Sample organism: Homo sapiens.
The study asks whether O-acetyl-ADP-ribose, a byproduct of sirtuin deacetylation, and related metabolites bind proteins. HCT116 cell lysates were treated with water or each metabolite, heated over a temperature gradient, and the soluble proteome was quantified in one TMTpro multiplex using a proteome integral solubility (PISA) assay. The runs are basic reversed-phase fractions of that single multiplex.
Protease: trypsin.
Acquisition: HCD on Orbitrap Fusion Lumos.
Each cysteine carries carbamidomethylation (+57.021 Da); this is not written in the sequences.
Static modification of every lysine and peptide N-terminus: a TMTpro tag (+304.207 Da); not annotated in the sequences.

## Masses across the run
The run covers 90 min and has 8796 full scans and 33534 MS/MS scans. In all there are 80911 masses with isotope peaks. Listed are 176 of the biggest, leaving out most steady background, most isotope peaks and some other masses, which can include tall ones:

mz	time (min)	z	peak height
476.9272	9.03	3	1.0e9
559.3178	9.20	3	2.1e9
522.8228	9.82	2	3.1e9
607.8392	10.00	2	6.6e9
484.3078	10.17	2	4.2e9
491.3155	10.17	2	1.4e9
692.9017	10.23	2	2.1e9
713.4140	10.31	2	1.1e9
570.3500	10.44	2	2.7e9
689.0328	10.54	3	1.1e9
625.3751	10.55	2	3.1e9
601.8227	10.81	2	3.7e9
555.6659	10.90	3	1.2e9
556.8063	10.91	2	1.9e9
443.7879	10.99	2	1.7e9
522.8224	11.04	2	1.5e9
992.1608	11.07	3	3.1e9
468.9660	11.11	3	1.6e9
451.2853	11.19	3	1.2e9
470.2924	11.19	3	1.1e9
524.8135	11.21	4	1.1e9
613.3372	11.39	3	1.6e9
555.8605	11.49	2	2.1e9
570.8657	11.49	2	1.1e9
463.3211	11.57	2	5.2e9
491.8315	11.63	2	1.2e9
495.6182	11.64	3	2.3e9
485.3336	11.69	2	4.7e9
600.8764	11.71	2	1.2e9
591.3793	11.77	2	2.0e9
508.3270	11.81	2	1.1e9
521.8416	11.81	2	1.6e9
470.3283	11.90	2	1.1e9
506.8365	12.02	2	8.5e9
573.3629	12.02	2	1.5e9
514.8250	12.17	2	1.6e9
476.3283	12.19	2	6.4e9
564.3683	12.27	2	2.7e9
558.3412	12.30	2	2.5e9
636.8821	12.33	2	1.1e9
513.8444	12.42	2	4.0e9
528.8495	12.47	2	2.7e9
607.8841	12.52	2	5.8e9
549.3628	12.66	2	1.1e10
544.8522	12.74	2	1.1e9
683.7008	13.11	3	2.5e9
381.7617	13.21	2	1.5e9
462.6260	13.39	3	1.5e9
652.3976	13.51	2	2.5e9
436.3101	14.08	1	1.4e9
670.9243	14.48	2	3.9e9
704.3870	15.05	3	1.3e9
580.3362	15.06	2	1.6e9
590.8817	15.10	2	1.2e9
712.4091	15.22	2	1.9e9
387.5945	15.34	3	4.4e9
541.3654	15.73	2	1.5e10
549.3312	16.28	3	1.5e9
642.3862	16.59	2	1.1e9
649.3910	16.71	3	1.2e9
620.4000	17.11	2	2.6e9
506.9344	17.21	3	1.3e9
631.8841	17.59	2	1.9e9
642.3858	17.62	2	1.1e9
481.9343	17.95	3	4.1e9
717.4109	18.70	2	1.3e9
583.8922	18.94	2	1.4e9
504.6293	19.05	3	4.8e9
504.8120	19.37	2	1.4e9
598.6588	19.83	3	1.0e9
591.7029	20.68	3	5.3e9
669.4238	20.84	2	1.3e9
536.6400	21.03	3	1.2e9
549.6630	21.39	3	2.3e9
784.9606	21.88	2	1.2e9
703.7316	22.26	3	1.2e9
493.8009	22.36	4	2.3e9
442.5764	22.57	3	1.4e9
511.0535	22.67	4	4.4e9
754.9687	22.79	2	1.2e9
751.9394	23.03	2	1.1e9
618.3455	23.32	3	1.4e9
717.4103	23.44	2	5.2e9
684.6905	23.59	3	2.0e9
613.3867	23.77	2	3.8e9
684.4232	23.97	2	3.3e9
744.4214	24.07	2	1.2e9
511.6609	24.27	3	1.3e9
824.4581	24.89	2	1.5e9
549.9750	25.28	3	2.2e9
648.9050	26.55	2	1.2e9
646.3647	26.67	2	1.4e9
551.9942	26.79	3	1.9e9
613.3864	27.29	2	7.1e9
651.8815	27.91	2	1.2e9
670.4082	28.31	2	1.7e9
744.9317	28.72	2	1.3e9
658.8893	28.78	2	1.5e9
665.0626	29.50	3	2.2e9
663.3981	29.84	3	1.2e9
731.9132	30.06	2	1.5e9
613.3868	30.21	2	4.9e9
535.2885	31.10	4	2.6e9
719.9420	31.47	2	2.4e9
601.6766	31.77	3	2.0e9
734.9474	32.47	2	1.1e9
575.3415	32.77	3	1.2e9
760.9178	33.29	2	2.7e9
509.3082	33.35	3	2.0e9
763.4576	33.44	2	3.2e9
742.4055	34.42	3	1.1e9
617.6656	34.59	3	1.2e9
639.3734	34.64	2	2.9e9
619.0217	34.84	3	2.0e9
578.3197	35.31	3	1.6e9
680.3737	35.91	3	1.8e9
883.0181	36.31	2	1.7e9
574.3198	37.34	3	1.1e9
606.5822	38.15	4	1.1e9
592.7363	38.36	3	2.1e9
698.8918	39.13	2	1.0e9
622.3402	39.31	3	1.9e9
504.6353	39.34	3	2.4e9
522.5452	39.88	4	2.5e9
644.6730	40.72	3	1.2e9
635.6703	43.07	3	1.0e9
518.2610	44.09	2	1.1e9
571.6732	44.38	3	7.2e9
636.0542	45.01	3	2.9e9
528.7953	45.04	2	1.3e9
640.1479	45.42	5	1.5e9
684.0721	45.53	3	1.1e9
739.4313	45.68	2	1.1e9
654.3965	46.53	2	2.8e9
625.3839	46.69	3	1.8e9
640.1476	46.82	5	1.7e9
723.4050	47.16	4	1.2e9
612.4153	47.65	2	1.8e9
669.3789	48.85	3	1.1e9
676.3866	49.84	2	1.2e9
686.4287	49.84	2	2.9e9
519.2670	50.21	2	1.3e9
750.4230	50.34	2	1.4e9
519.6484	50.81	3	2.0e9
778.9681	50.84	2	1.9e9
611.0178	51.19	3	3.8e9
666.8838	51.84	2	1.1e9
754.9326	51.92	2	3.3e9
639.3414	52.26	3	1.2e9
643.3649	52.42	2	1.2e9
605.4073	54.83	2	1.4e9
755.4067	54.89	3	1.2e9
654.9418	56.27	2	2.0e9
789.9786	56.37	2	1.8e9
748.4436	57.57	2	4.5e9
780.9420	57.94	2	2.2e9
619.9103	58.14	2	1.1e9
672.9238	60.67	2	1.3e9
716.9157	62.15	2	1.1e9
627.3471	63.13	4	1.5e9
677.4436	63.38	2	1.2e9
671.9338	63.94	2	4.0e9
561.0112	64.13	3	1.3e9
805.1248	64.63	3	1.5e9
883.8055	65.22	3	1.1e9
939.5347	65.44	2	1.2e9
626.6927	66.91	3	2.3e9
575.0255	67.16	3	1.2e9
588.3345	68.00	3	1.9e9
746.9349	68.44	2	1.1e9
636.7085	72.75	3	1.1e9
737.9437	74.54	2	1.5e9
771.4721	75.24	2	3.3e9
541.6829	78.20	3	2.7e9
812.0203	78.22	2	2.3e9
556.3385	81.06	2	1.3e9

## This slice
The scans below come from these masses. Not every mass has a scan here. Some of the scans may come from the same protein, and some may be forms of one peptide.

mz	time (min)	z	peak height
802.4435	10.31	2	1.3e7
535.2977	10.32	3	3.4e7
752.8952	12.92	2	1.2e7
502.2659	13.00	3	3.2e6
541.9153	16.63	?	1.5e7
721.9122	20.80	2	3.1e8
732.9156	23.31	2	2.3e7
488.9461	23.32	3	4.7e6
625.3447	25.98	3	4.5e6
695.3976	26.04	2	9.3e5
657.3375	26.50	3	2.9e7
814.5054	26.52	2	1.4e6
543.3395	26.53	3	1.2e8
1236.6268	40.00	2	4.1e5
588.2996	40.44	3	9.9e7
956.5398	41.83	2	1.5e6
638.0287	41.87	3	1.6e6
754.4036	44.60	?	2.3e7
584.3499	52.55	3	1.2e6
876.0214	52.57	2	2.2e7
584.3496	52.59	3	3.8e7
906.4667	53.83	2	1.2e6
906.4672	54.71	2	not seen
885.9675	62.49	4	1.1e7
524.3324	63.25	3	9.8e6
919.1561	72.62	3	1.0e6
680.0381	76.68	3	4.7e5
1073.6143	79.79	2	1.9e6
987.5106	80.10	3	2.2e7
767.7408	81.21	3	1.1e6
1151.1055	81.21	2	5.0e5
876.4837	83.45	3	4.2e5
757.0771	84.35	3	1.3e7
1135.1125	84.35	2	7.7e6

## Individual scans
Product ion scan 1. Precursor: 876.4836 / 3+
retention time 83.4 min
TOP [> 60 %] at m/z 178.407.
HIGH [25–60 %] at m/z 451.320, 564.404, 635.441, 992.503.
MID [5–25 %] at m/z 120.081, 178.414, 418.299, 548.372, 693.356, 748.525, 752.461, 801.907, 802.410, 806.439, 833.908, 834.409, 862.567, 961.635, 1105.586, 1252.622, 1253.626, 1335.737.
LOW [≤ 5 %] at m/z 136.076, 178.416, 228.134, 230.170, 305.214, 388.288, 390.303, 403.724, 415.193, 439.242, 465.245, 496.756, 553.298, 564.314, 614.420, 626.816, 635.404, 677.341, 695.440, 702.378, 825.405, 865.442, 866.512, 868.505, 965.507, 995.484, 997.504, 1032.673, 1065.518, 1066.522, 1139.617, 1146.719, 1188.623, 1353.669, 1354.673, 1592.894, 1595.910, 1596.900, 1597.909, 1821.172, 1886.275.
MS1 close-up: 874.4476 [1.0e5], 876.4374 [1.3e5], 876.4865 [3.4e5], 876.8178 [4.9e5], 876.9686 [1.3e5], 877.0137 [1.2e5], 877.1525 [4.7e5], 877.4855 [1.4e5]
Shortlist:
* CVELADLM[Oxidation]TQNAVNLAIK: high
Identified fragments:
- internal-NL, 228.13
- tag ion, 305.21
- internal-TQNA, 415.19
- y1, 451.32
- b1, 465.25
- b2, 564.31
- y2, 564.40
- y3, 635.44
- b3, 693.36
- y4, 748.53
- b4, 806.44
- y5, 862.57
- y6, 961.64
- b6, 992.50
- y7, 1032.67
- b7, 1105.59
- y8, 1146.72
- b8-CH4SO, 1188.62
- b8, 1252.62
- b8 13C, 1253.63
- b9, 1353.67
- b9 13C, 1354.67

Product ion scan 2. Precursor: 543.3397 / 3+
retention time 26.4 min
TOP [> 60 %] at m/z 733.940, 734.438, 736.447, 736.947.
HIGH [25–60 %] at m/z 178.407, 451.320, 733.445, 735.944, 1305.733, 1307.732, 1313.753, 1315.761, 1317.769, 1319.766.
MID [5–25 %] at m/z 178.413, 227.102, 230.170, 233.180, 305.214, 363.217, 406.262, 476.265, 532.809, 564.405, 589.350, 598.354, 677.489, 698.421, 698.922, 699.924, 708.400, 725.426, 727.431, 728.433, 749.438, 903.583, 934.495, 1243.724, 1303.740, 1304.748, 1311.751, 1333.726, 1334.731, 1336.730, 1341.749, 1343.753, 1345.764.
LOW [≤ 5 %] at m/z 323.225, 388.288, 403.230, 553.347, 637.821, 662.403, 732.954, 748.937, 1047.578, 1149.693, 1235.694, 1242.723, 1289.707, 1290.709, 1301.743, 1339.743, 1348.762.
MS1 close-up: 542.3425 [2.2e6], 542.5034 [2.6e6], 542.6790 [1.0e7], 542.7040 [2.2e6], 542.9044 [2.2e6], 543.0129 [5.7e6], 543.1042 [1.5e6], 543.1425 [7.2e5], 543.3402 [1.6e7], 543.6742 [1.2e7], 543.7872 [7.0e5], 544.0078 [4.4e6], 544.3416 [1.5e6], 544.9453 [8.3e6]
Shortlist:
* TYRPELIK: fairly high
Identified fragments:
- tag ion, 305.21
- b3(2+), 363.22
- b4-NH3(2+), 403.23
- b1, 406.26
- y1, 451.32
- b5(2+), 476.27
- b6(2+), 532.81
- y2, 564.41
- b7(2+), 589.35
- y3, 677.49
- b3-NH3, 708.40
- b3, 725.43
- y5, 903.58
- b5-NH3, 934.50
- b6-NH3, 1047.58

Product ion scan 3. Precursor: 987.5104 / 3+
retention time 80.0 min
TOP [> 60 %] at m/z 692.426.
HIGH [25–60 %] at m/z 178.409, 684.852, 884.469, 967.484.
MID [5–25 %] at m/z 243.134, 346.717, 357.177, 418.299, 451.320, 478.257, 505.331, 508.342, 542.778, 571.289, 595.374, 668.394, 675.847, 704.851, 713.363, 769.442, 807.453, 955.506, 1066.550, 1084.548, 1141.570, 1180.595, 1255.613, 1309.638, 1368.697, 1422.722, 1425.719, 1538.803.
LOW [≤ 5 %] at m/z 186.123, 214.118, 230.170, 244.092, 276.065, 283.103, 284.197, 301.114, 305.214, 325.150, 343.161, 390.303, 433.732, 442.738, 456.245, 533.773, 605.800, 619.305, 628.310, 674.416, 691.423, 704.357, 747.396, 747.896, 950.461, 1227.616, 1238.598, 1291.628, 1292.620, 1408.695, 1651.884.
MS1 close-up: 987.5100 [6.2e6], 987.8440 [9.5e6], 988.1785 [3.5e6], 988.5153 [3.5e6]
Shortlist:
* ISYTDAEGNLGLLENVCDPSGK: high
Identified fragments:
- internal-NV-CO, 186.12
- internal-NV, 214.12
- internal-LE, 243.13
- internal-EN, 244.09
- internal-CD, 276.07
- internal-EGN-H2O, 283.10
- internal-LGL, 284.20
- internal-EGN, 301.11
- tag ion, 305.21
- internal-ENV-H2O, 325.15
- internal-ENV, 343.16
- y4(2+), 346.72
- internal-LEN, 357.18
- a1, 390.30
- b1, 418.30
- y1, 451.32
- internal-LENV, 456.25
- b2, 505.33
- y2, 508.34
- y3, 595.37
- b3, 668.39
- y4-H2O, 674.42
- y4, 692.43
- b4, 769.44
- y5, 807.45
- b5, 884.47
- y6-NH3, 950.46
- b6, 955.51
- y6, 967.48
- y7, 1066.55
- b7, 1084.55
- b8, 1141.57
- y8, 1180.60
- a9, 1227.62
- b9, 1255.61
- y9-H2O, 1291.63
- y9-NH3, 1292.62
- y9, 1309.64
- b10, 1368.70
- b11-NH3, 1408.70
- y10, 1422.72
- b11, 1425.72
- b12, 1538.80
- b13, 1651.88

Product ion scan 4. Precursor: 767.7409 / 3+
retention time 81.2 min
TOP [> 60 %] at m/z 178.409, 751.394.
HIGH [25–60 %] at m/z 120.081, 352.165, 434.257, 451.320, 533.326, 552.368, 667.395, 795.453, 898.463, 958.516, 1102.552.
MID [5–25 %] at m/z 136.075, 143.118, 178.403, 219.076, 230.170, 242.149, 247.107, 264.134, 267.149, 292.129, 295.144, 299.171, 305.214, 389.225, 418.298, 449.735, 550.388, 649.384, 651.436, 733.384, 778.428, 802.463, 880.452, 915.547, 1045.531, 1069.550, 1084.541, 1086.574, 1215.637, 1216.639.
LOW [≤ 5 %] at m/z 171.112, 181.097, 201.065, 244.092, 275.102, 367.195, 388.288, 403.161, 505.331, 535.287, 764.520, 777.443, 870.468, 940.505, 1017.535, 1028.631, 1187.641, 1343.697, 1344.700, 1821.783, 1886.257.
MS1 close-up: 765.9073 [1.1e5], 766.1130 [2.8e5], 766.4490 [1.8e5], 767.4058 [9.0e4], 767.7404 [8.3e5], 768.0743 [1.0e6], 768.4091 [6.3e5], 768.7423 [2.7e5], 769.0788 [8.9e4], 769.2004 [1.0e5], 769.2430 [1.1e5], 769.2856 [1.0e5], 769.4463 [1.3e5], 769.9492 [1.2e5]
Shortlist:
* EVW[Dioxidation]FFGLQYQDTK: fairly high
Identified fragments:
- imm. F, 120.08
- imm. Y, 136.08
- internal-GL-CO, 143.12
- internal-GL, 171.11
- internal-LQ, 242.15
- internal-QD, 244.09
- internal-QY-CO, 264.13
- internal-FF-CO, 267.15
- internal-QY, 292.13
- internal-FF, 295.14
- internal-GLQ, 299.17
- tag ion, 305.21
- internal-FFG, 352.17
- y4-H2O(2+), 389.23
- b1, 434.26
- y1, 451.32
- a2, 505.33
- b2, 533.33
- y2, 552.37
- y3-H2O, 649.38
- y3, 667.40
- b3-H2O, 733.38
- b3, 751.39
- y4-H2O, 777.44
- y4-NH3, 778.43
- y4, 795.45
- a4, 870.47
- b4-H2O, 880.45
- b4, 898.46
- y5-H2O, 940.51
- y5, 958.52
- a5, 1017.54
- b5, 1045.53
- y6-NH3, 1069.55
- b6-H2O, 1084.54
- y6, 1086.57
- b6, 1102.55
- a7, 1187.64
- b7, 1215.64
- b7 13C, 1216.64
- b8, 1343.70
- b8 13C, 1344.70

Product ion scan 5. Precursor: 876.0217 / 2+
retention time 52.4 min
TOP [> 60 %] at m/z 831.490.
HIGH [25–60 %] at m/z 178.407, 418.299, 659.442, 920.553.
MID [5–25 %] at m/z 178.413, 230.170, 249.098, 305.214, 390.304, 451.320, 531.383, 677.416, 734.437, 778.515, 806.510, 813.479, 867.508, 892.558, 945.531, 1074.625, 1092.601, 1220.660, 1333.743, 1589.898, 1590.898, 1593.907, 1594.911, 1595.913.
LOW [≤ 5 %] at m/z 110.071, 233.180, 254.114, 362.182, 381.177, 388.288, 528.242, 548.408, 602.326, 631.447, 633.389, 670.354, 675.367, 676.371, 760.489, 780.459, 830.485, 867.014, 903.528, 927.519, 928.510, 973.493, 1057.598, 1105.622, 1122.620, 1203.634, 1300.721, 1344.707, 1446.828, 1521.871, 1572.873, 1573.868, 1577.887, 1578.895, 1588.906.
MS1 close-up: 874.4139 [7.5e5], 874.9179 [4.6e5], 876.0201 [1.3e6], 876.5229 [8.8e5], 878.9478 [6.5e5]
Shortlist:
* IIQFNPGPEK: high
Identified fragments:
- tag ion, 305.21
- internal-PGPE, 381.18
- a1, 390.30
- b1, 418.30
- y1, 451.32
- b2, 531.38
- y8-NH3(2+), 602.33
- a3, 631.45
- b3, 659.44
- y3, 677.42
- y4, 734.44
- a4, 778.52
- b4, 806.51
- y5-H2O, 813.48
- y5, 831.49
- p-H2O(2+), 867.01
- p-NH3(2+), 867.51
- a5, 892.56
- b5-NH3, 903.53
- b5, 920.55
- y6-H2O, 927.52
- y6-NH3, 928.51
- y6, 945.53
- b7-NH3, 1057.60
- b7, 1074.63
- y7, 1092.60
- y8-NH3, 1203.63
- y8, 1220.66
- b9, 1300.72
- y9, 1333.74

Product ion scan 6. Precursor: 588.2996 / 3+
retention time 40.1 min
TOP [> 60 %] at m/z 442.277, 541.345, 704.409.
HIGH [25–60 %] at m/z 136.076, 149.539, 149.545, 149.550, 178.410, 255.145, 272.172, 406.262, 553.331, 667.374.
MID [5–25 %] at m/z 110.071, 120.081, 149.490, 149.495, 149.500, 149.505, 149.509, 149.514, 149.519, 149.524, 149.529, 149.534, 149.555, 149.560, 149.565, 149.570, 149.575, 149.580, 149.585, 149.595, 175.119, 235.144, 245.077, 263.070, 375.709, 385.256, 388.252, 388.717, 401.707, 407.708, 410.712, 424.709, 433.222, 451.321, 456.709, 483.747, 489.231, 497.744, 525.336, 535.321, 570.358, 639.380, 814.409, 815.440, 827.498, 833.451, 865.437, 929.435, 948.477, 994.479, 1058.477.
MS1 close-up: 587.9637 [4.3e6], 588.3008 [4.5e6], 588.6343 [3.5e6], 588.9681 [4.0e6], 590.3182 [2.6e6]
Shortlist:
* TFNM[Oxidation]DEYVGLPR selected as M+1: high
Identified fragments:
- imm. F, 120.08
- imm. Y, 136.08
- y1, 175.12
- internal-DE, 245.08
- y2-NH3, 255.15
- internal-M[Oxidation]D, 263.07
- y2, 272.17
- y3, 385.26
- b1, 406.26
- y4, 442.28
- a2, 525.34
- b2-H2O, 535.32
- y5, 541.35
- b2, 553.33
- a3, 639.38
- b3, 667.37
- y6, 704.41
- b4, 814.41
- y7-H2O, 815.44
- y7, 833.45
- b5-CH4SO, 865.44
- b5, 929.44
- y8, 948.48
- b6-CH4SO, 994.48
- b6, 1058.48

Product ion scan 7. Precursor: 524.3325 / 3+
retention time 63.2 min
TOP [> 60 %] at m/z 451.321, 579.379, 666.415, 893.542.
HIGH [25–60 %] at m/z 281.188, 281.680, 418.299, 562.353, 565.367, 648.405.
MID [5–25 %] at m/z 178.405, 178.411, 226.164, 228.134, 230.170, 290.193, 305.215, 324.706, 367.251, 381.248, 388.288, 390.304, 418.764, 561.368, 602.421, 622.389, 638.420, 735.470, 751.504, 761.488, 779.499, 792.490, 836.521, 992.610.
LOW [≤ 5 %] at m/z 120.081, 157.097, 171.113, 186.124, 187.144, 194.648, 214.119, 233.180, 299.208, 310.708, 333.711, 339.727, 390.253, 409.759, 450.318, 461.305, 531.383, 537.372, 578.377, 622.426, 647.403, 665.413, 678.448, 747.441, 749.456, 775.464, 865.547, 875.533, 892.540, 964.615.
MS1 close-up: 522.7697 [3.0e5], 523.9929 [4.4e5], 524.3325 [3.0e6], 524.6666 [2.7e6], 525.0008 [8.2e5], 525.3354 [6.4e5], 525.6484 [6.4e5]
Shortlist:
* LFTIGGVQK: high
Identified fragments:
- imm. F, 120.08
- internal-GV, 157.10
- internal-IG, 171.11
- internal-GGV, 214.12
- y1(2+), 226.16
- internal-VQ, 228.13
- y2-NH3(2+), 281.68
- y2(2+), 290.19
- tag ion, 305.22
- y3(2+), 339.73
- a1, 390.30
- b1, 418.30
- y1, 451.32
- a2, 537.37
- y2-H2O, 561.37
- y2-NH3, 562.35
- b2, 565.37
- y2, 579.38
- a3, 638.42
- b3-H2O, 648.41
- b3, 666.42
- y3, 678.45
- y4, 735.47
- a4, 751.50
- b4-H2O, 761.49
- y5-NH3, 775.46
- b4, 779.50
- y5, 792.49
- b5, 836.52
- a6, 865.55
- b6-H2O, 875.53
- b6, 893.54
- a7, 964.62
- b7, 992.61

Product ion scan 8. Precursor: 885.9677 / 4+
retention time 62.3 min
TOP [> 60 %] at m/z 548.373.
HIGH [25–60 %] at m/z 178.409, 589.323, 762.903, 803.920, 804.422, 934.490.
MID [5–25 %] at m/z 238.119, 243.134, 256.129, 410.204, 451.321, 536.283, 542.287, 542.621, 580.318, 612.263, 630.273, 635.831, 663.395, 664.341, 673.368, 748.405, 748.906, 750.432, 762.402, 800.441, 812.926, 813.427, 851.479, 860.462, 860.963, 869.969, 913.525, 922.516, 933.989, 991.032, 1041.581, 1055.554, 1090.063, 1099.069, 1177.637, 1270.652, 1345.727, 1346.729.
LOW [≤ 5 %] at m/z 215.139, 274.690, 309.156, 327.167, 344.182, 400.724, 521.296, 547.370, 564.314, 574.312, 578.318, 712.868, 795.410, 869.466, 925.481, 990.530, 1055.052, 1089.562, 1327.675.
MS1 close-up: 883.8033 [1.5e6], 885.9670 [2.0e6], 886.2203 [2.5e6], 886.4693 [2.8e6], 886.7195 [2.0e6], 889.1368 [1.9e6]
Shortlist:
* MQVHIQNDGPVTIELESPAPGTATSDPK: high
Identified fragments:
- internal-TI, 215.14
- internal-SPA-H2O, 238.12
- internal-IE, 243.13
- internal-SPA, 256.13
- y2(2+), 274.69
- internal-APGT, 327.17
- internal-TIE, 344.18
- b4(2+), 400.72
- y1, 451.32
- b6(2+), 521.30
- y2, 548.37
- b2, 564.31
- b7(2+), 578.32
- y9-H2O(2+), 580.32
- y9(2+), 589.32
- b8(2+), 635.83
- y3, 663.40
- b9(2+), 664.34
- y11(2+), 673.37
- b10(2+), 712.87
- y4, 750.43
- b11(2+), 762.40
- b11(2+) 13C, 762.90
- b4, 800.44
- b12-H2O(2+), 803.92
- b12-H2O(2+) 13C, 804.42
- b12(2+), 812.93
- b12(2+) 13C, 813.43
- y5, 851.48
- b13-H2O(2+), 860.46
- b13-H2O(2+) 13C, 860.96
- b13(2+), 869.47
- b5, 913.53
- y6, 922.52
- b14-NH3(2+), 925.48
- b14(2+), 933.99
- b14(2+) 13C, 934.49
- b15(2+), 990.53
- b15(2+) 13C, 991.03
- b6, 1041.58
- b16(2+), 1055.05
- b16(2+) 13C, 1055.55
- b17-H2O(2+), 1089.56
- b17-NH3(2+), 1090.06
- y9, 1177.64
- b8, 1270.65
- b9, 1327.68
- y11, 1345.73
- y11 13C, 1346.73

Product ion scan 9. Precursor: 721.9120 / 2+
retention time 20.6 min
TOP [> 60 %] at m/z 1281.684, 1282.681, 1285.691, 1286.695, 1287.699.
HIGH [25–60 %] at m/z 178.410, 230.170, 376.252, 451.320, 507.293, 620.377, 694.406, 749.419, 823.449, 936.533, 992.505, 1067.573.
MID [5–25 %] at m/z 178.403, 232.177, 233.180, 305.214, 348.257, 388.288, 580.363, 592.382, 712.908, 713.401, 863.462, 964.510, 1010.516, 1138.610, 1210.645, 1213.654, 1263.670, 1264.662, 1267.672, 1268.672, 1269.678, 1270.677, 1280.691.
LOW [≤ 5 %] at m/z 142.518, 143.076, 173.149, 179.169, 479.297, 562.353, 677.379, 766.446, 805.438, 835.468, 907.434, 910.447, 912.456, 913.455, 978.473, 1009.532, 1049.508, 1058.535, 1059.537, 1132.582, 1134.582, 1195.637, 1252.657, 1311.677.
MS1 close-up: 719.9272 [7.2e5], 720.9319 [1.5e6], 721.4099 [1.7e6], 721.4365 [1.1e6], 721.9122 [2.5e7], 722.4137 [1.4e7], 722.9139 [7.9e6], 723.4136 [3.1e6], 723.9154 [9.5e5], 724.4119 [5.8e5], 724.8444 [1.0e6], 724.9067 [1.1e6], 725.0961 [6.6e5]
Shortlist:
* AMLENEK: high
Identified fragments:
- tag ion, 305.21
- a1, 348.26
- b1, 376.25
- y1, 451.32
- a2, 479.30
- b2, 507.29
- y2-H2O, 562.35
- y2, 580.36
- a3, 592.38
- b3, 620.38
- y3-NH3, 677.38
- y3, 694.41
- p-H2O(2+), 712.91
- p-NH3(2+), 713.40
- b4, 749.42
- y4-H2O, 805.44
- y4, 823.45
- a5, 835.47
- b5, 863.46
- y5, 936.53
- a6, 964.51
- b6, 992.51
- y6, 1067.57

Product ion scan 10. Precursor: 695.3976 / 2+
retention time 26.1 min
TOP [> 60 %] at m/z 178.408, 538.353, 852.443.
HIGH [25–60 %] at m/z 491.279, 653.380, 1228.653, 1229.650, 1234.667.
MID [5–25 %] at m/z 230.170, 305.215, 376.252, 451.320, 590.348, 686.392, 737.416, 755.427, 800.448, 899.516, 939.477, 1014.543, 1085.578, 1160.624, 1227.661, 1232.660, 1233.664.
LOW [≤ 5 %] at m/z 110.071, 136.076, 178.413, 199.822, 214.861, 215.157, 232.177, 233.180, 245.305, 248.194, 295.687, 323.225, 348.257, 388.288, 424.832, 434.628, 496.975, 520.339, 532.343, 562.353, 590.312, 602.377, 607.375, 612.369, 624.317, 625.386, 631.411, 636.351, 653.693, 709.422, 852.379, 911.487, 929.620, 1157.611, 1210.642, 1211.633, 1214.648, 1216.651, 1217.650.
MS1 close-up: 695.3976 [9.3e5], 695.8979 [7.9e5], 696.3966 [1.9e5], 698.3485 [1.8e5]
Shortlist:
* ADVFN[Deamidated]SK: high
Identified fragments:
- tag ion, 305.22
- a1, 348.26
- b1, 376.25
- y1, 451.32
- b2, 491.28
- y2-H2O, 520.34
- y2, 538.35
- a3, 562.35
- b3, 590.35
- y3-NH3, 636.35
- y3, 653.38
- p-H2O(2+), 686.39
- a4, 709.42
- b4, 737.42
- y4, 800.45
- b5, 852.44
- y5, 899.52
- a6, 911.49
- b6, 939.48
- y6, 1014.54

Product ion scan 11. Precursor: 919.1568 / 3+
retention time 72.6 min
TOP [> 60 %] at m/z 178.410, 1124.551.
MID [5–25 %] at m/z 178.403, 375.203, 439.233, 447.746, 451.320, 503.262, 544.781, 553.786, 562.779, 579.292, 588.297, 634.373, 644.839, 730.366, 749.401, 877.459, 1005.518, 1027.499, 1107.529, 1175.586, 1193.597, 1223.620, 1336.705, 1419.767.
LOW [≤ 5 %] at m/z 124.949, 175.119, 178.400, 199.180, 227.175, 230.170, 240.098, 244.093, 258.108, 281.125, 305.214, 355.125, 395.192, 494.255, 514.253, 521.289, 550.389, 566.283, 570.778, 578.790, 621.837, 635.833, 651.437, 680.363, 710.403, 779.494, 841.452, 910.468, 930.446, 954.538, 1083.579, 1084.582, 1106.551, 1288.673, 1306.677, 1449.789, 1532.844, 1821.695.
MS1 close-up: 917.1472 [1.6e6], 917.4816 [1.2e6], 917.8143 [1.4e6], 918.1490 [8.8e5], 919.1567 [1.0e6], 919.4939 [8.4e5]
Shortlist:
* TDLDQQTSILIVPPAEPGACAVR: high
Identified fragments:
- y1, 175.12
- internal-IL-CO, 199.18
- internal-IL, 227.18
- internal-DQ, 244.09
- tag ion, 305.21
- internal-PPAE, 395.19
- y10(2+), 514.25
- b2, 521.29
- y11(2+), 562.78
- b3, 634.37
- y7, 730.37
- b4, 749.40
- b5, 877.46
- y9, 930.45
- b6, 1005.52
- y10, 1027.50
- y11-NH3, 1107.53
- y11, 1124.55
- b8, 1193.60
- y12, 1223.62
- b9-H2O, 1288.67
- b9, 1306.68
- y13, 1336.71
- b10, 1419.77
- y14, 1449.79
- b11, 1532.84

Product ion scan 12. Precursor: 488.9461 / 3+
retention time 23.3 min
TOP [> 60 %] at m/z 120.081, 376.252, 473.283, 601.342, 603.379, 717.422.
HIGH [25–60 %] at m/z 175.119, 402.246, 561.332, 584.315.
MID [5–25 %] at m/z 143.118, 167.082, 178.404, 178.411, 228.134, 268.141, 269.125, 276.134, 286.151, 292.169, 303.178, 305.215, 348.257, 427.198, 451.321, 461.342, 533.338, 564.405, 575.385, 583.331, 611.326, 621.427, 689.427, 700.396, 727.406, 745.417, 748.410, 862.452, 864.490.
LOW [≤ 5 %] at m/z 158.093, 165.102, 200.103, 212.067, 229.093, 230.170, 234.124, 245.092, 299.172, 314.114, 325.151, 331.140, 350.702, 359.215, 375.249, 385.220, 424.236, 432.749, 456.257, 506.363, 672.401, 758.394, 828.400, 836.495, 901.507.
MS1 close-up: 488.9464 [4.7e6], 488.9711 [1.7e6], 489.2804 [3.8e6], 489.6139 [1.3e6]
Shortlist:
* ALNNFQAVQR: high
Identified fragments:
- imm. F, 120.08
- y1-NH3, 158.09
- y1, 175.12
- internal-QA, 200.10
- internal-LN, 228.13
- internal-NN, 229.09
- internal-FQ, 276.13
- y2-NH3, 286.15
- internal-QAV, 299.17
- y2, 303.18
- tag ion, 305.22
- a1, 348.26
- b1, 376.25
- y3-NH3, 385.22
- y3, 402.25
- y4-NH3, 456.26
- a2, 461.34
- y4, 473.28
- a3, 575.39
- y5-NH3, 584.32
- y5, 601.34
- b3, 603.38
- a4, 689.43
- b4-NH3, 700.40
- b4, 717.42
- y6, 748.41
- a5, 836.50
- y7, 862.45
- b5, 864.49

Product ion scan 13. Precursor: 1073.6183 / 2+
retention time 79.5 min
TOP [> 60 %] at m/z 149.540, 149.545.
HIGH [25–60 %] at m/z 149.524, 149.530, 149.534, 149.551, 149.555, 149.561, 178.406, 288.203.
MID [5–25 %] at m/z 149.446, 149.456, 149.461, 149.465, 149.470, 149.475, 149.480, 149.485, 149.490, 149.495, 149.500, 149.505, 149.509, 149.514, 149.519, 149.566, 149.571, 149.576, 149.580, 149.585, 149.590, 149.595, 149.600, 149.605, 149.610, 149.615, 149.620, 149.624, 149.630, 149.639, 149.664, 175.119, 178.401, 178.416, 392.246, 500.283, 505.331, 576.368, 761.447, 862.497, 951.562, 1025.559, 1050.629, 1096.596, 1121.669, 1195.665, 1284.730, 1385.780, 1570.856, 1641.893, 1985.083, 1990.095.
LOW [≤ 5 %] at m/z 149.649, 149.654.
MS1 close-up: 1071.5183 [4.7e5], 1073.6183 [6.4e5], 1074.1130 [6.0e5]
Shortlist:
* SLAGQTYAVPLIQPDLR: high
Identified fragments:
- y1, 175.12
- y2, 288.20
- b1, 392.25
- y4, 500.28
- b2, 505.33
- b3, 576.37
- b5, 761.45
- b6, 862.50
- y8, 951.56
- b7, 1025.56
- y9, 1050.63
- b8, 1096.60
- y10, 1121.67
- b9, 1195.67
- y11, 1284.73
- y12, 1385.78
- y14, 1570.86
- y15, 1641.89

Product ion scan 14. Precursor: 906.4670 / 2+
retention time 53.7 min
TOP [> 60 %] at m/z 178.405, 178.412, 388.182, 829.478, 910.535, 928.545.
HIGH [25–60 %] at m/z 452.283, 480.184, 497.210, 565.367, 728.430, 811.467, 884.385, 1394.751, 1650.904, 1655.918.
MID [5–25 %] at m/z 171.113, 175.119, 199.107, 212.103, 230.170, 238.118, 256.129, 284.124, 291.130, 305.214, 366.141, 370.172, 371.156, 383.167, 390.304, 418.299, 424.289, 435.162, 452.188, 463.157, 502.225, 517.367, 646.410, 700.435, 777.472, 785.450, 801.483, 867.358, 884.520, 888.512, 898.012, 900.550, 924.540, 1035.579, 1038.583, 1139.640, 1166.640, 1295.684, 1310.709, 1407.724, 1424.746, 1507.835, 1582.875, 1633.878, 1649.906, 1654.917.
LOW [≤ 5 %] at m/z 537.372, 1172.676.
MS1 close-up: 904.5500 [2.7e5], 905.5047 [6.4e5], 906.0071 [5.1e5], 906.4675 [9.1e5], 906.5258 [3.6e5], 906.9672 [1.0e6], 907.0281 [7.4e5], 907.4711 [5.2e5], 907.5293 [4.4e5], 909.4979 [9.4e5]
Shortlist:
* FLYTVPNGNNPTGN: high
Identified fragments:
- internal-PT-CO, 171.11
- internal-PT, 199.11
- internal-PN, 212.10
- internal-PTG-H2O, 238.12
- internal-PTG, 256.13
- y3, 291.13
- tag ion, 305.21
- y4-H2O, 370.17
- y4-NH3, 371.16
- internal-PNGN, 383.17
- y4, 388.18
- a1, 424.29
- b1, 452.28
- internal-PNGNN, 497.21
- y5, 502.23
- a2, 537.37
- b2, 565.37
- a3, 700.44
- b3, 728.43
- a4, 801.48
- b4-H2O, 811.47
- b4, 829.48
- y9-NH3, 867.36
- y9, 884.39
- a5, 900.55
- b5-H2O, 910.54
- b5, 928.55
- b7, 1139.64
- b9, 1310.71
- b10-NH3, 1407.72
- b10, 1424.75

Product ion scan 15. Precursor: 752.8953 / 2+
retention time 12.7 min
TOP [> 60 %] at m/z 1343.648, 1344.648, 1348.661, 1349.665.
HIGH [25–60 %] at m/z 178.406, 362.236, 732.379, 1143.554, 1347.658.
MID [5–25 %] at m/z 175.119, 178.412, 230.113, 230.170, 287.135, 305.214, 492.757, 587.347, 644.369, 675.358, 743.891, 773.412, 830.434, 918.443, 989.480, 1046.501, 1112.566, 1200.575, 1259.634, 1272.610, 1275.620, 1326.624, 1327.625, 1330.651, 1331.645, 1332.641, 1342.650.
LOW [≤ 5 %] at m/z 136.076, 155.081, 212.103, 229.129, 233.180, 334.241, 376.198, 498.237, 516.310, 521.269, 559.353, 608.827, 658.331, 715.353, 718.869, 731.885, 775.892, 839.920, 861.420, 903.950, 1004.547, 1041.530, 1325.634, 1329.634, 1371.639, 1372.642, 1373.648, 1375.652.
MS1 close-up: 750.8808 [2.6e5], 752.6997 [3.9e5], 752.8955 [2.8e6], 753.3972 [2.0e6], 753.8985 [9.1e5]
Shortlist:
* GPGAGEGPGGAFAR: high
Identified fragments:
- y1, 175.12
- internal-GPG, 212.10
- y2-NH3, 229.13
- tag ion, 305.21
- a1, 334.24
- b1, 362.24
- y3-NH3, 376.20
- b3, 516.31
- a4, 559.35
- b4, 587.35
- b5, 644.37
- y7-NH3, 658.33
- y7, 675.36
- y8-NH3, 715.35
- y8, 732.38
- p-H2O(2+), 743.89
- b6, 773.41
- b7, 830.43
- y9, 861.42
- y10, 918.44
- y11, 989.48
- b10, 1041.53
- y12, 1046.50
- b11, 1112.57
- y13, 1143.55
- b12, 1259.63

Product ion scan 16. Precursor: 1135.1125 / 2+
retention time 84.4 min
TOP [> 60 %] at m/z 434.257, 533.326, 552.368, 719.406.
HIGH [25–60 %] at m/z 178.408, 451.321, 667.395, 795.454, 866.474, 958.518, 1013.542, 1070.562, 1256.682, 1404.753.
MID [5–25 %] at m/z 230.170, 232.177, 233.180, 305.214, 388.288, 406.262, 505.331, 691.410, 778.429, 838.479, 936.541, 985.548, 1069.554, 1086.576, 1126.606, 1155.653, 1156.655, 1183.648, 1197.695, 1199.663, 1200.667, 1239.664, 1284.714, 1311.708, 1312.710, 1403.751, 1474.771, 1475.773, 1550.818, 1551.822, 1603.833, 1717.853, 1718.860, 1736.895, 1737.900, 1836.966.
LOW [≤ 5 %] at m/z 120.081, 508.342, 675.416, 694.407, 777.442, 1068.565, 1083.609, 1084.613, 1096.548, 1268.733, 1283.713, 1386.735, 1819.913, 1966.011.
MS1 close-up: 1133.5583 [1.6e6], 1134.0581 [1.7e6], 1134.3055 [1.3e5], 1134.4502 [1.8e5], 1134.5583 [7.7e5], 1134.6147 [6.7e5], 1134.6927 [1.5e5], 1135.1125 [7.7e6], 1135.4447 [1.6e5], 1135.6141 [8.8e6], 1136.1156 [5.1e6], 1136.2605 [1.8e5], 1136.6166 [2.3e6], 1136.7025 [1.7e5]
Relative to scan 4, this peptide measures about 31.99 Da lighter. The peaks in common include scan 4's b1, b2, y1, y2, y3, y4, y5 and y6. Moved by the same mass: that scan's b3 to 719.41, b4 to 866.47, b5 to 1013.54, b6 to 1070.56, b7 to 1183.65.
Shortlist:
* EVWFFGLQYQDTK: high
Identified fragments:
- imm. F, 120.08
- tag ion, 305.21
- a1, 406.26
- b1, 434.26
- y1, 451.32
- a2, 505.33
- b2, 533.33
- y2, 552.37
- y3, 667.40
- a3, 691.41
- b3, 719.41
- y4-H2O, 777.44
- y4-NH3, 778.43
- y4, 795.45
- a4, 838.48
- b4, 866.47
- y5, 958.52
- a5, 985.55
- b5, 1013.54
- y6-H2O, 1068.57
- y6-NH3, 1069.55
- b6, 1070.56
- y6, 1086.58
- p-NH3(2+), 1126.61
- a7, 1155.65
- a7 13C, 1156.66
- b7, 1183.65
- y7, 1199.66
- y8-NH3, 1239.66
- y8, 1256.68
- a8, 1283.71
- a8 13C, 1284.71
- b8, 1311.71
- b8 13C, 1312.71
- y9-NH3, 1386.74
- y9, 1403.75
- y9 13C, 1404.75
- b9, 1474.77
- y10, 1550.82
- y10 13C, 1551.82
- b11, 1717.85
- y11, 1736.90

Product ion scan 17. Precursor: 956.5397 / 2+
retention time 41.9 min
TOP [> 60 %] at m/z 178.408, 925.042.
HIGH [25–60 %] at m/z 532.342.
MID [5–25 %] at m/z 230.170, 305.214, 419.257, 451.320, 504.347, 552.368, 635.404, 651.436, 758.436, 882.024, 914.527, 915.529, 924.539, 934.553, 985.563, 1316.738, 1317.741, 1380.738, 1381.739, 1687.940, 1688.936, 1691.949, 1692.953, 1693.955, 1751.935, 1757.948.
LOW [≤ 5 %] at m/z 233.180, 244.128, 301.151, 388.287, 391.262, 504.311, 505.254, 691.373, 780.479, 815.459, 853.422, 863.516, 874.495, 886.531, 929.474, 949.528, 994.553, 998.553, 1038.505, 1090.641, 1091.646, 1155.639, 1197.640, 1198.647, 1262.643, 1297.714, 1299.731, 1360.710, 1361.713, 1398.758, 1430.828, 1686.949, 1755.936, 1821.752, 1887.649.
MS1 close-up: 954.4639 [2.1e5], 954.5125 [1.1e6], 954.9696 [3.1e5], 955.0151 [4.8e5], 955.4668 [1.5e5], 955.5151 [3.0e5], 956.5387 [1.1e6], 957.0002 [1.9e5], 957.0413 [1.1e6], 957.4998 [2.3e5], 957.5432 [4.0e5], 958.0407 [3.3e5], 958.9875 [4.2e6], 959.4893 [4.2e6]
Shortlist:
* NLPEGVAM[Oxidation]EVTK: high
Identified fragments:
- tag ion, 305.21
- a1, 391.26
- b1, 419.26
- y1, 451.32
- a2, 504.35
- b2, 532.34
- y2, 552.37
- y3, 651.44
- b4, 758.44
- y4, 780.48
- b5, 815.46
- y5-CH4SO, 863.52
- a6, 886.53
- b6, 914.53
- p-CH4SO(2+), 924.54
- y6-CH4SO, 934.55
- b7, 985.56
- y6, 998.55
- y8-CH4SO, 1090.64
- y8-CH4SO 13C, 1091.65
- b9-CH4SO, 1197.64
- y10-CH4SO, 1316.74
- b10, 1360.71
- y10, 1380.74

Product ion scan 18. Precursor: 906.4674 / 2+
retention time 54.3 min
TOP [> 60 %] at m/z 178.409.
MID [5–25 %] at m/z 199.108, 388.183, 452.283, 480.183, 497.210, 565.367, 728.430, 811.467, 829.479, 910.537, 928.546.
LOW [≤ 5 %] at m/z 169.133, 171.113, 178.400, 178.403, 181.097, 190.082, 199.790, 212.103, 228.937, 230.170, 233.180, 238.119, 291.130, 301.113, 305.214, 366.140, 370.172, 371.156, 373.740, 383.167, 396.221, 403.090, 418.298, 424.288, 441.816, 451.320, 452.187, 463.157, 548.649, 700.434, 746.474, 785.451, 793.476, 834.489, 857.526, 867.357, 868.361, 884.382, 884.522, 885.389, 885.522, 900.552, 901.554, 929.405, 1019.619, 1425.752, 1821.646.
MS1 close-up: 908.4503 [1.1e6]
Same precursor as scan 14. Shared peaks include scan 14's b1, b2, b3, b4, b5, y3, y4 and y9.
Shortlist:
* FLYTVPNGNNPTGN: high
Identified fragments:
- y2, 190.08
- y3, 291.13
- tag ion, 305.21
- y4-H2O, 370.17
- y4-NH3, 371.16
- internal-PNGN, 383.17
- y4, 388.18
- a1, 424.29
- b1, 452.28
- internal-PNGNN, 497.21
- b2, 565.37
- a3, 700.43
- b3, 728.43
- b4-H2O, 811.47
- b4, 829.48
- y9-NH3, 867.36
- y9, 884.38
- a5, 900.55
- b5-H2O, 910.54
- b5, 928.55

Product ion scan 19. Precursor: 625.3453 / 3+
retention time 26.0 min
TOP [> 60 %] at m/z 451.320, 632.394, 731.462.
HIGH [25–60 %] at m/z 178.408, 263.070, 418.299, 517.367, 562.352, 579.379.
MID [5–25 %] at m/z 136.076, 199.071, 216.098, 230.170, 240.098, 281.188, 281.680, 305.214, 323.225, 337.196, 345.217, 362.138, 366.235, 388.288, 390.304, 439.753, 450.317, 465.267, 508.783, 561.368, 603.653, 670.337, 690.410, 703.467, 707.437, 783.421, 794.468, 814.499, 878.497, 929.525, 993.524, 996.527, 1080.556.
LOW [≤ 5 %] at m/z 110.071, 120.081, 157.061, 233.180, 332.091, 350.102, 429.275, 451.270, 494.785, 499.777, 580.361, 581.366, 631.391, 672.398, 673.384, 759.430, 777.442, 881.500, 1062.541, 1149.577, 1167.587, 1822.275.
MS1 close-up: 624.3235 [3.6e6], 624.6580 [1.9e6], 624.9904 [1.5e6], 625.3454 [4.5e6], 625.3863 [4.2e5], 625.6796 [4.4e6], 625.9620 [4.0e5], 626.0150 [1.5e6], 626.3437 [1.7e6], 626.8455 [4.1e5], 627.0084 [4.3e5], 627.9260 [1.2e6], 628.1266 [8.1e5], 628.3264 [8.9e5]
Shortlist:
* IVDVM[Oxidation]DSSQQK: high
Identified fragments:
- internal-SQ, 216.10
- internal-M[Oxidation]D, 263.07
- y2-NH3(2+), 281.68
- tag ion, 305.21
- internal-M[Oxidation]DS-H2O, 332.09
- internal-M[Oxidation]DS, 350.10
- internal-DVM[Oxidation], 362.14
- a1, 390.30
- b1, 418.30
- y1, 451.32
- b2, 517.37
- y2-H2O, 561.37
- y2-NH3, 562.35
- y2, 579.38
- b3, 632.39
- y3-NH3, 690.41
- a4, 703.47
- y3, 707.44
- b4, 731.46
- y4-NH3, 777.44
- y4, 794.47
- b5-CH4SO, 814.50
- b5, 878.50
- y5, 881.50
- b6-CH4SO, 929.53
- b6, 993.52
- y6, 996.53
- b7-H2O, 1062.54
- b7, 1080.56
- b8-H2O, 1149.58
- b8, 1167.59

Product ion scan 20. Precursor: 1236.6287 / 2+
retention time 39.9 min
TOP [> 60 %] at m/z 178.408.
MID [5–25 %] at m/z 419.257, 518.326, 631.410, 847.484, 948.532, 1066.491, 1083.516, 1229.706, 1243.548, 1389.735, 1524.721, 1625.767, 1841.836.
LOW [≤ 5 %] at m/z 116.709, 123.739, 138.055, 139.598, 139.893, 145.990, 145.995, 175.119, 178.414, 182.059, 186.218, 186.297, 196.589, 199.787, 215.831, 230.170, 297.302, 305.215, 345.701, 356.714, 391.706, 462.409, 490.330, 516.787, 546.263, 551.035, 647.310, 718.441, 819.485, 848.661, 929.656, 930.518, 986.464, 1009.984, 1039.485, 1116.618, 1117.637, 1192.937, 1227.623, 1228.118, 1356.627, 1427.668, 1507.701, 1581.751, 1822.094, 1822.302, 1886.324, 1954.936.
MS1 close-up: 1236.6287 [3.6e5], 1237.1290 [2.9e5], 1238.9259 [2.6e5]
Shortlist:
* NVLSETPAICPPQNTENQR: high
Identified fragments:
- y1, 175.12
- tag ion, 305.22
- b1, 419.26
- a2, 490.33
- b2, 518.33
- y4, 546.26
- b3, 631.41
- y5, 647.31
- b4, 718.44
- a5, 819.49
- b5, 847.48
- b6-H2O, 930.52
- b6, 948.53
- y8, 986.46
- y9-NH3, 1066.49
- y9, 1083.52
- b8, 1116.62
- p-H2O(2+), 1227.62
- p-NH3(2+), 1228.12
- b9, 1229.71
- y10, 1243.55
- y11, 1356.63
- b10, 1389.74
- y12, 1427.67
- y13-NH3, 1507.70
- y13, 1524.72
- y14, 1625.77
- y16, 1841.84
- y17, 1954.94

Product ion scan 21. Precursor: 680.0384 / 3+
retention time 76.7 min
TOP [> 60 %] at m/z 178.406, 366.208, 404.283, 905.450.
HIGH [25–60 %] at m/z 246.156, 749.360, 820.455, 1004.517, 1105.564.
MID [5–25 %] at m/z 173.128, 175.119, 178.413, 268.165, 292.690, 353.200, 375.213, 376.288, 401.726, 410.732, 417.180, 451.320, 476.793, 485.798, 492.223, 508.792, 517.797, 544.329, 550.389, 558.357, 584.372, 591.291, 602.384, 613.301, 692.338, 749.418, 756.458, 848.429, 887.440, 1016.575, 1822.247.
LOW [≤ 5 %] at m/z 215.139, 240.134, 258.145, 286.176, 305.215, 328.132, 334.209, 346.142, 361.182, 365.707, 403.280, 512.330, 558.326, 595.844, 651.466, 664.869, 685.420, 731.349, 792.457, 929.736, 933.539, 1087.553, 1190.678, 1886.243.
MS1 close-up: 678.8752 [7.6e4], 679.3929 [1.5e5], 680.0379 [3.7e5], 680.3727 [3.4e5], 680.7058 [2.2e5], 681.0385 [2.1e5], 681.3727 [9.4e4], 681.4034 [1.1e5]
Shortlist:
* VPTM[Oxidation]ALTVGVGTVMDAR: high
Identified fragments:
- y1, 175.12
- internal-LT, 215.14
- internal-TVG-H2O, 240.13
- y2, 246.16
- internal-TVG, 258.15
- internal-ALT-H2O, 268.17
- internal-ALT, 286.18
- tag ion, 305.22
- internal-PTM[Oxidation]-H2O, 328.13
- internal-PTM[Oxidation], 346.14
- y3, 361.18
- a1, 376.29
- b1, 404.28
- internal-PTM[Oxidation]A, 417.18
- y4, 492.22
- b3-H2O, 584.37
- y5, 591.29
- b3, 602.38
- b4-CH4SO, 685.42
- y6, 692.34
- y7-H2O, 731.35
- y7, 749.36
- b4, 749.42
- b5-CH4SO, 756.46
- a5, 792.46
- b5, 820.46
- y8, 848.43
- y9-H2O, 887.44
- y9, 905.45
- b6, 933.54
- y10, 1004.52
- b7-H2O, 1016.58
- y11-H2O, 1087.55
- y11, 1105.56
- b9, 1190.68

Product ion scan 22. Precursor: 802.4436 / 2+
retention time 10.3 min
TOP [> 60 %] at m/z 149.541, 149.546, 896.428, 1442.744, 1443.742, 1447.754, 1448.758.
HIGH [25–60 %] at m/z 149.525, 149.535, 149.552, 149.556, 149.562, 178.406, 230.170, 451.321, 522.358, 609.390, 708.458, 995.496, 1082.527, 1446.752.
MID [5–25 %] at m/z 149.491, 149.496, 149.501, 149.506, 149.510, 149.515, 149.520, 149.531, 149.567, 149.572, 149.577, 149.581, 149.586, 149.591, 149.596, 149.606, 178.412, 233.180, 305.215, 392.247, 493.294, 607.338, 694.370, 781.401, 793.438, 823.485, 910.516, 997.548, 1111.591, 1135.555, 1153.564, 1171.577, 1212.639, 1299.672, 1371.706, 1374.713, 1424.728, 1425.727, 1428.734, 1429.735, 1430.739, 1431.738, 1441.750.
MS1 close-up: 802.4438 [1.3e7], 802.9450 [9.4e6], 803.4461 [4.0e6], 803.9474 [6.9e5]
Shortlist:
* STNSSDVSAK: high
Identified fragments:
- tag ion, 305.22
- b1, 392.25
- y1, 451.32
- b2, 493.29
- y2, 522.36
- b3, 607.34
- y3, 609.39
- b4, 694.37
- y4, 708.46
- b5, 781.40
- p-H2O(2+), 793.44
- y5, 823.49
- b6, 896.43
- y6, 910.52
- b7, 995.50
- y7, 997.55
- b8, 1082.53
- y8, 1111.59
- b9-H2O, 1135.56
- b9, 1153.56
- y9, 1212.64

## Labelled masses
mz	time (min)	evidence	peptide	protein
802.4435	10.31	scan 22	STNSSDVSAK	WDHD1
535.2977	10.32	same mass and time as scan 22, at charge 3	STNSSDVSAK	WDHD1
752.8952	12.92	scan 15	GPGAGEGPGGAFAR	WASH2P (or a close relative)
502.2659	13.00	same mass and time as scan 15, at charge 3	GPGAGEGPGGAFAR	WASH2P (or a close relative)
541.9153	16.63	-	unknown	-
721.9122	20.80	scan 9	AMLENEK	MSN
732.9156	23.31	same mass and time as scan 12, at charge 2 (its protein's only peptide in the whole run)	ALNNFQAVQR	STX12 (rests on one peptide)
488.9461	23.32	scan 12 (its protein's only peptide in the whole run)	ALNNFQAVQR	STX12 (rests on one peptide)
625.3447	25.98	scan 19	IVDVM[Oxidation]DSSQQK	WDHD1
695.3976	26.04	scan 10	ADVFN[Deamidated]SK	CHML (or a close relative)
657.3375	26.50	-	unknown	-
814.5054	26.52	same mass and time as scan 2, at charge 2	TYRPELIK	DTD1
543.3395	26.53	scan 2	TYRPELIK	DTD1
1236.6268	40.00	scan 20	NVLSETPAICPPQNTENQR	WDHD1
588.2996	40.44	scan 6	TFNM[Oxidation]DEYVGLPR selected as M+1	GNPDA1 (or a close relative)
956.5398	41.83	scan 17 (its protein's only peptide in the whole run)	NLPEGVAM[Oxidation]EVTK	MRPS10 (rests on one peptide)
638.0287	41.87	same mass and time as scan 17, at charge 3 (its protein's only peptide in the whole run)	NLPEGVAM[Oxidation]EVTK	MRPS10 (rests on one peptide)
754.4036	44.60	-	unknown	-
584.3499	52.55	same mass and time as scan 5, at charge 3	IIQFNPGPEK	GNPDA1
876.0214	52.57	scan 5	IIQFNPGPEK	GNPDA1
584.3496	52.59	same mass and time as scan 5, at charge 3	IIQFNPGPEK	GNPDA1
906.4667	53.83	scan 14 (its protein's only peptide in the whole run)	FLYTVPNGNNPTGN	AADAT (rests on one peptide)
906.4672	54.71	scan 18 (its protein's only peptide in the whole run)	FLYTVPNGNNPTGN	AADAT (rests on one peptide)
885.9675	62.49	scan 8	MQVHIQNDGPVTIELESPAPGTATSDPK	DTD1
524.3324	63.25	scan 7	LFTIGGVQK	WDHD1
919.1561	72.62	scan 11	TDLDQQTSILIVPPAEPGACAVR	CHML
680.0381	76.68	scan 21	VPTM[Oxidation]ALTVGVGTVMDAR	GNPDA1 (or a close relative)
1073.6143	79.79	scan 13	SLAGQTYAVPLIQPDLR	WASH2P (or a close relative)
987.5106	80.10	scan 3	ISYTDAEGNLGLLENVCDPSGK	WDHD1
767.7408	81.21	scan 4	EVW[Dioxidation]FFGLQYQDTK	MSN
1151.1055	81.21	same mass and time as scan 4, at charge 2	EVW[Dioxidation]FFGLQYQDTK	MSN
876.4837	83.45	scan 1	CVELADLM[Oxidation]TQNAVNLAIK	WDHD1
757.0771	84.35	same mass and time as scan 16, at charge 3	EVWFFGLQYQDTK	MSN
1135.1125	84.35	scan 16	EVWFFGLQYQDTK	MSN

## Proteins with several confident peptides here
- Scans 1, 3, 7, 19, 20 and 22: 6 peptides of WD repeat and HMG-box DNA-binding protein 1 (WDHD1, O75717). These scans cover residues 120-130, 288-309, 556-564, 781-798, 890-899 and 999-1017 of its 1129 residues.
- Scans 2 and 8: 2 peptides of D-aminoacyl-tRNA deacylase 1 (DTD1, Q8TEA8). These scans cover residues 116-123 and 131-158 of its 209 residues.
- Scans 4, 9 and 16: 2 peptides of Moesin (MSN, P26038). These scans cover residues 41-53 and 321-327 of its 577 residues.
- Scans 5, 6 and 21: 3 peptides of Glucosamine-6-phosphate deaminase 1 (GNPDA1, P46926). These scans cover residues 24-33, 68-79 and 181-197 of its 289 residues. 2 of the peptides could also come from a close relative.
- Scans 10 and 11: 2 peptides of Rab proteins geranylgeranyltransferase component A 2 (CHML, P26374). These scans cover residues 281-287 and 468-490 of its 656 residues. 1 of the peptides could also come from a close relative.
- Scans 13 and 15: 2 peptides of WAS protein family homolog 2 (WASH2P, Q6VEQ5). These scans cover residues 9-25 and 427-440 of its 465 residues. Each could also come from a close relative.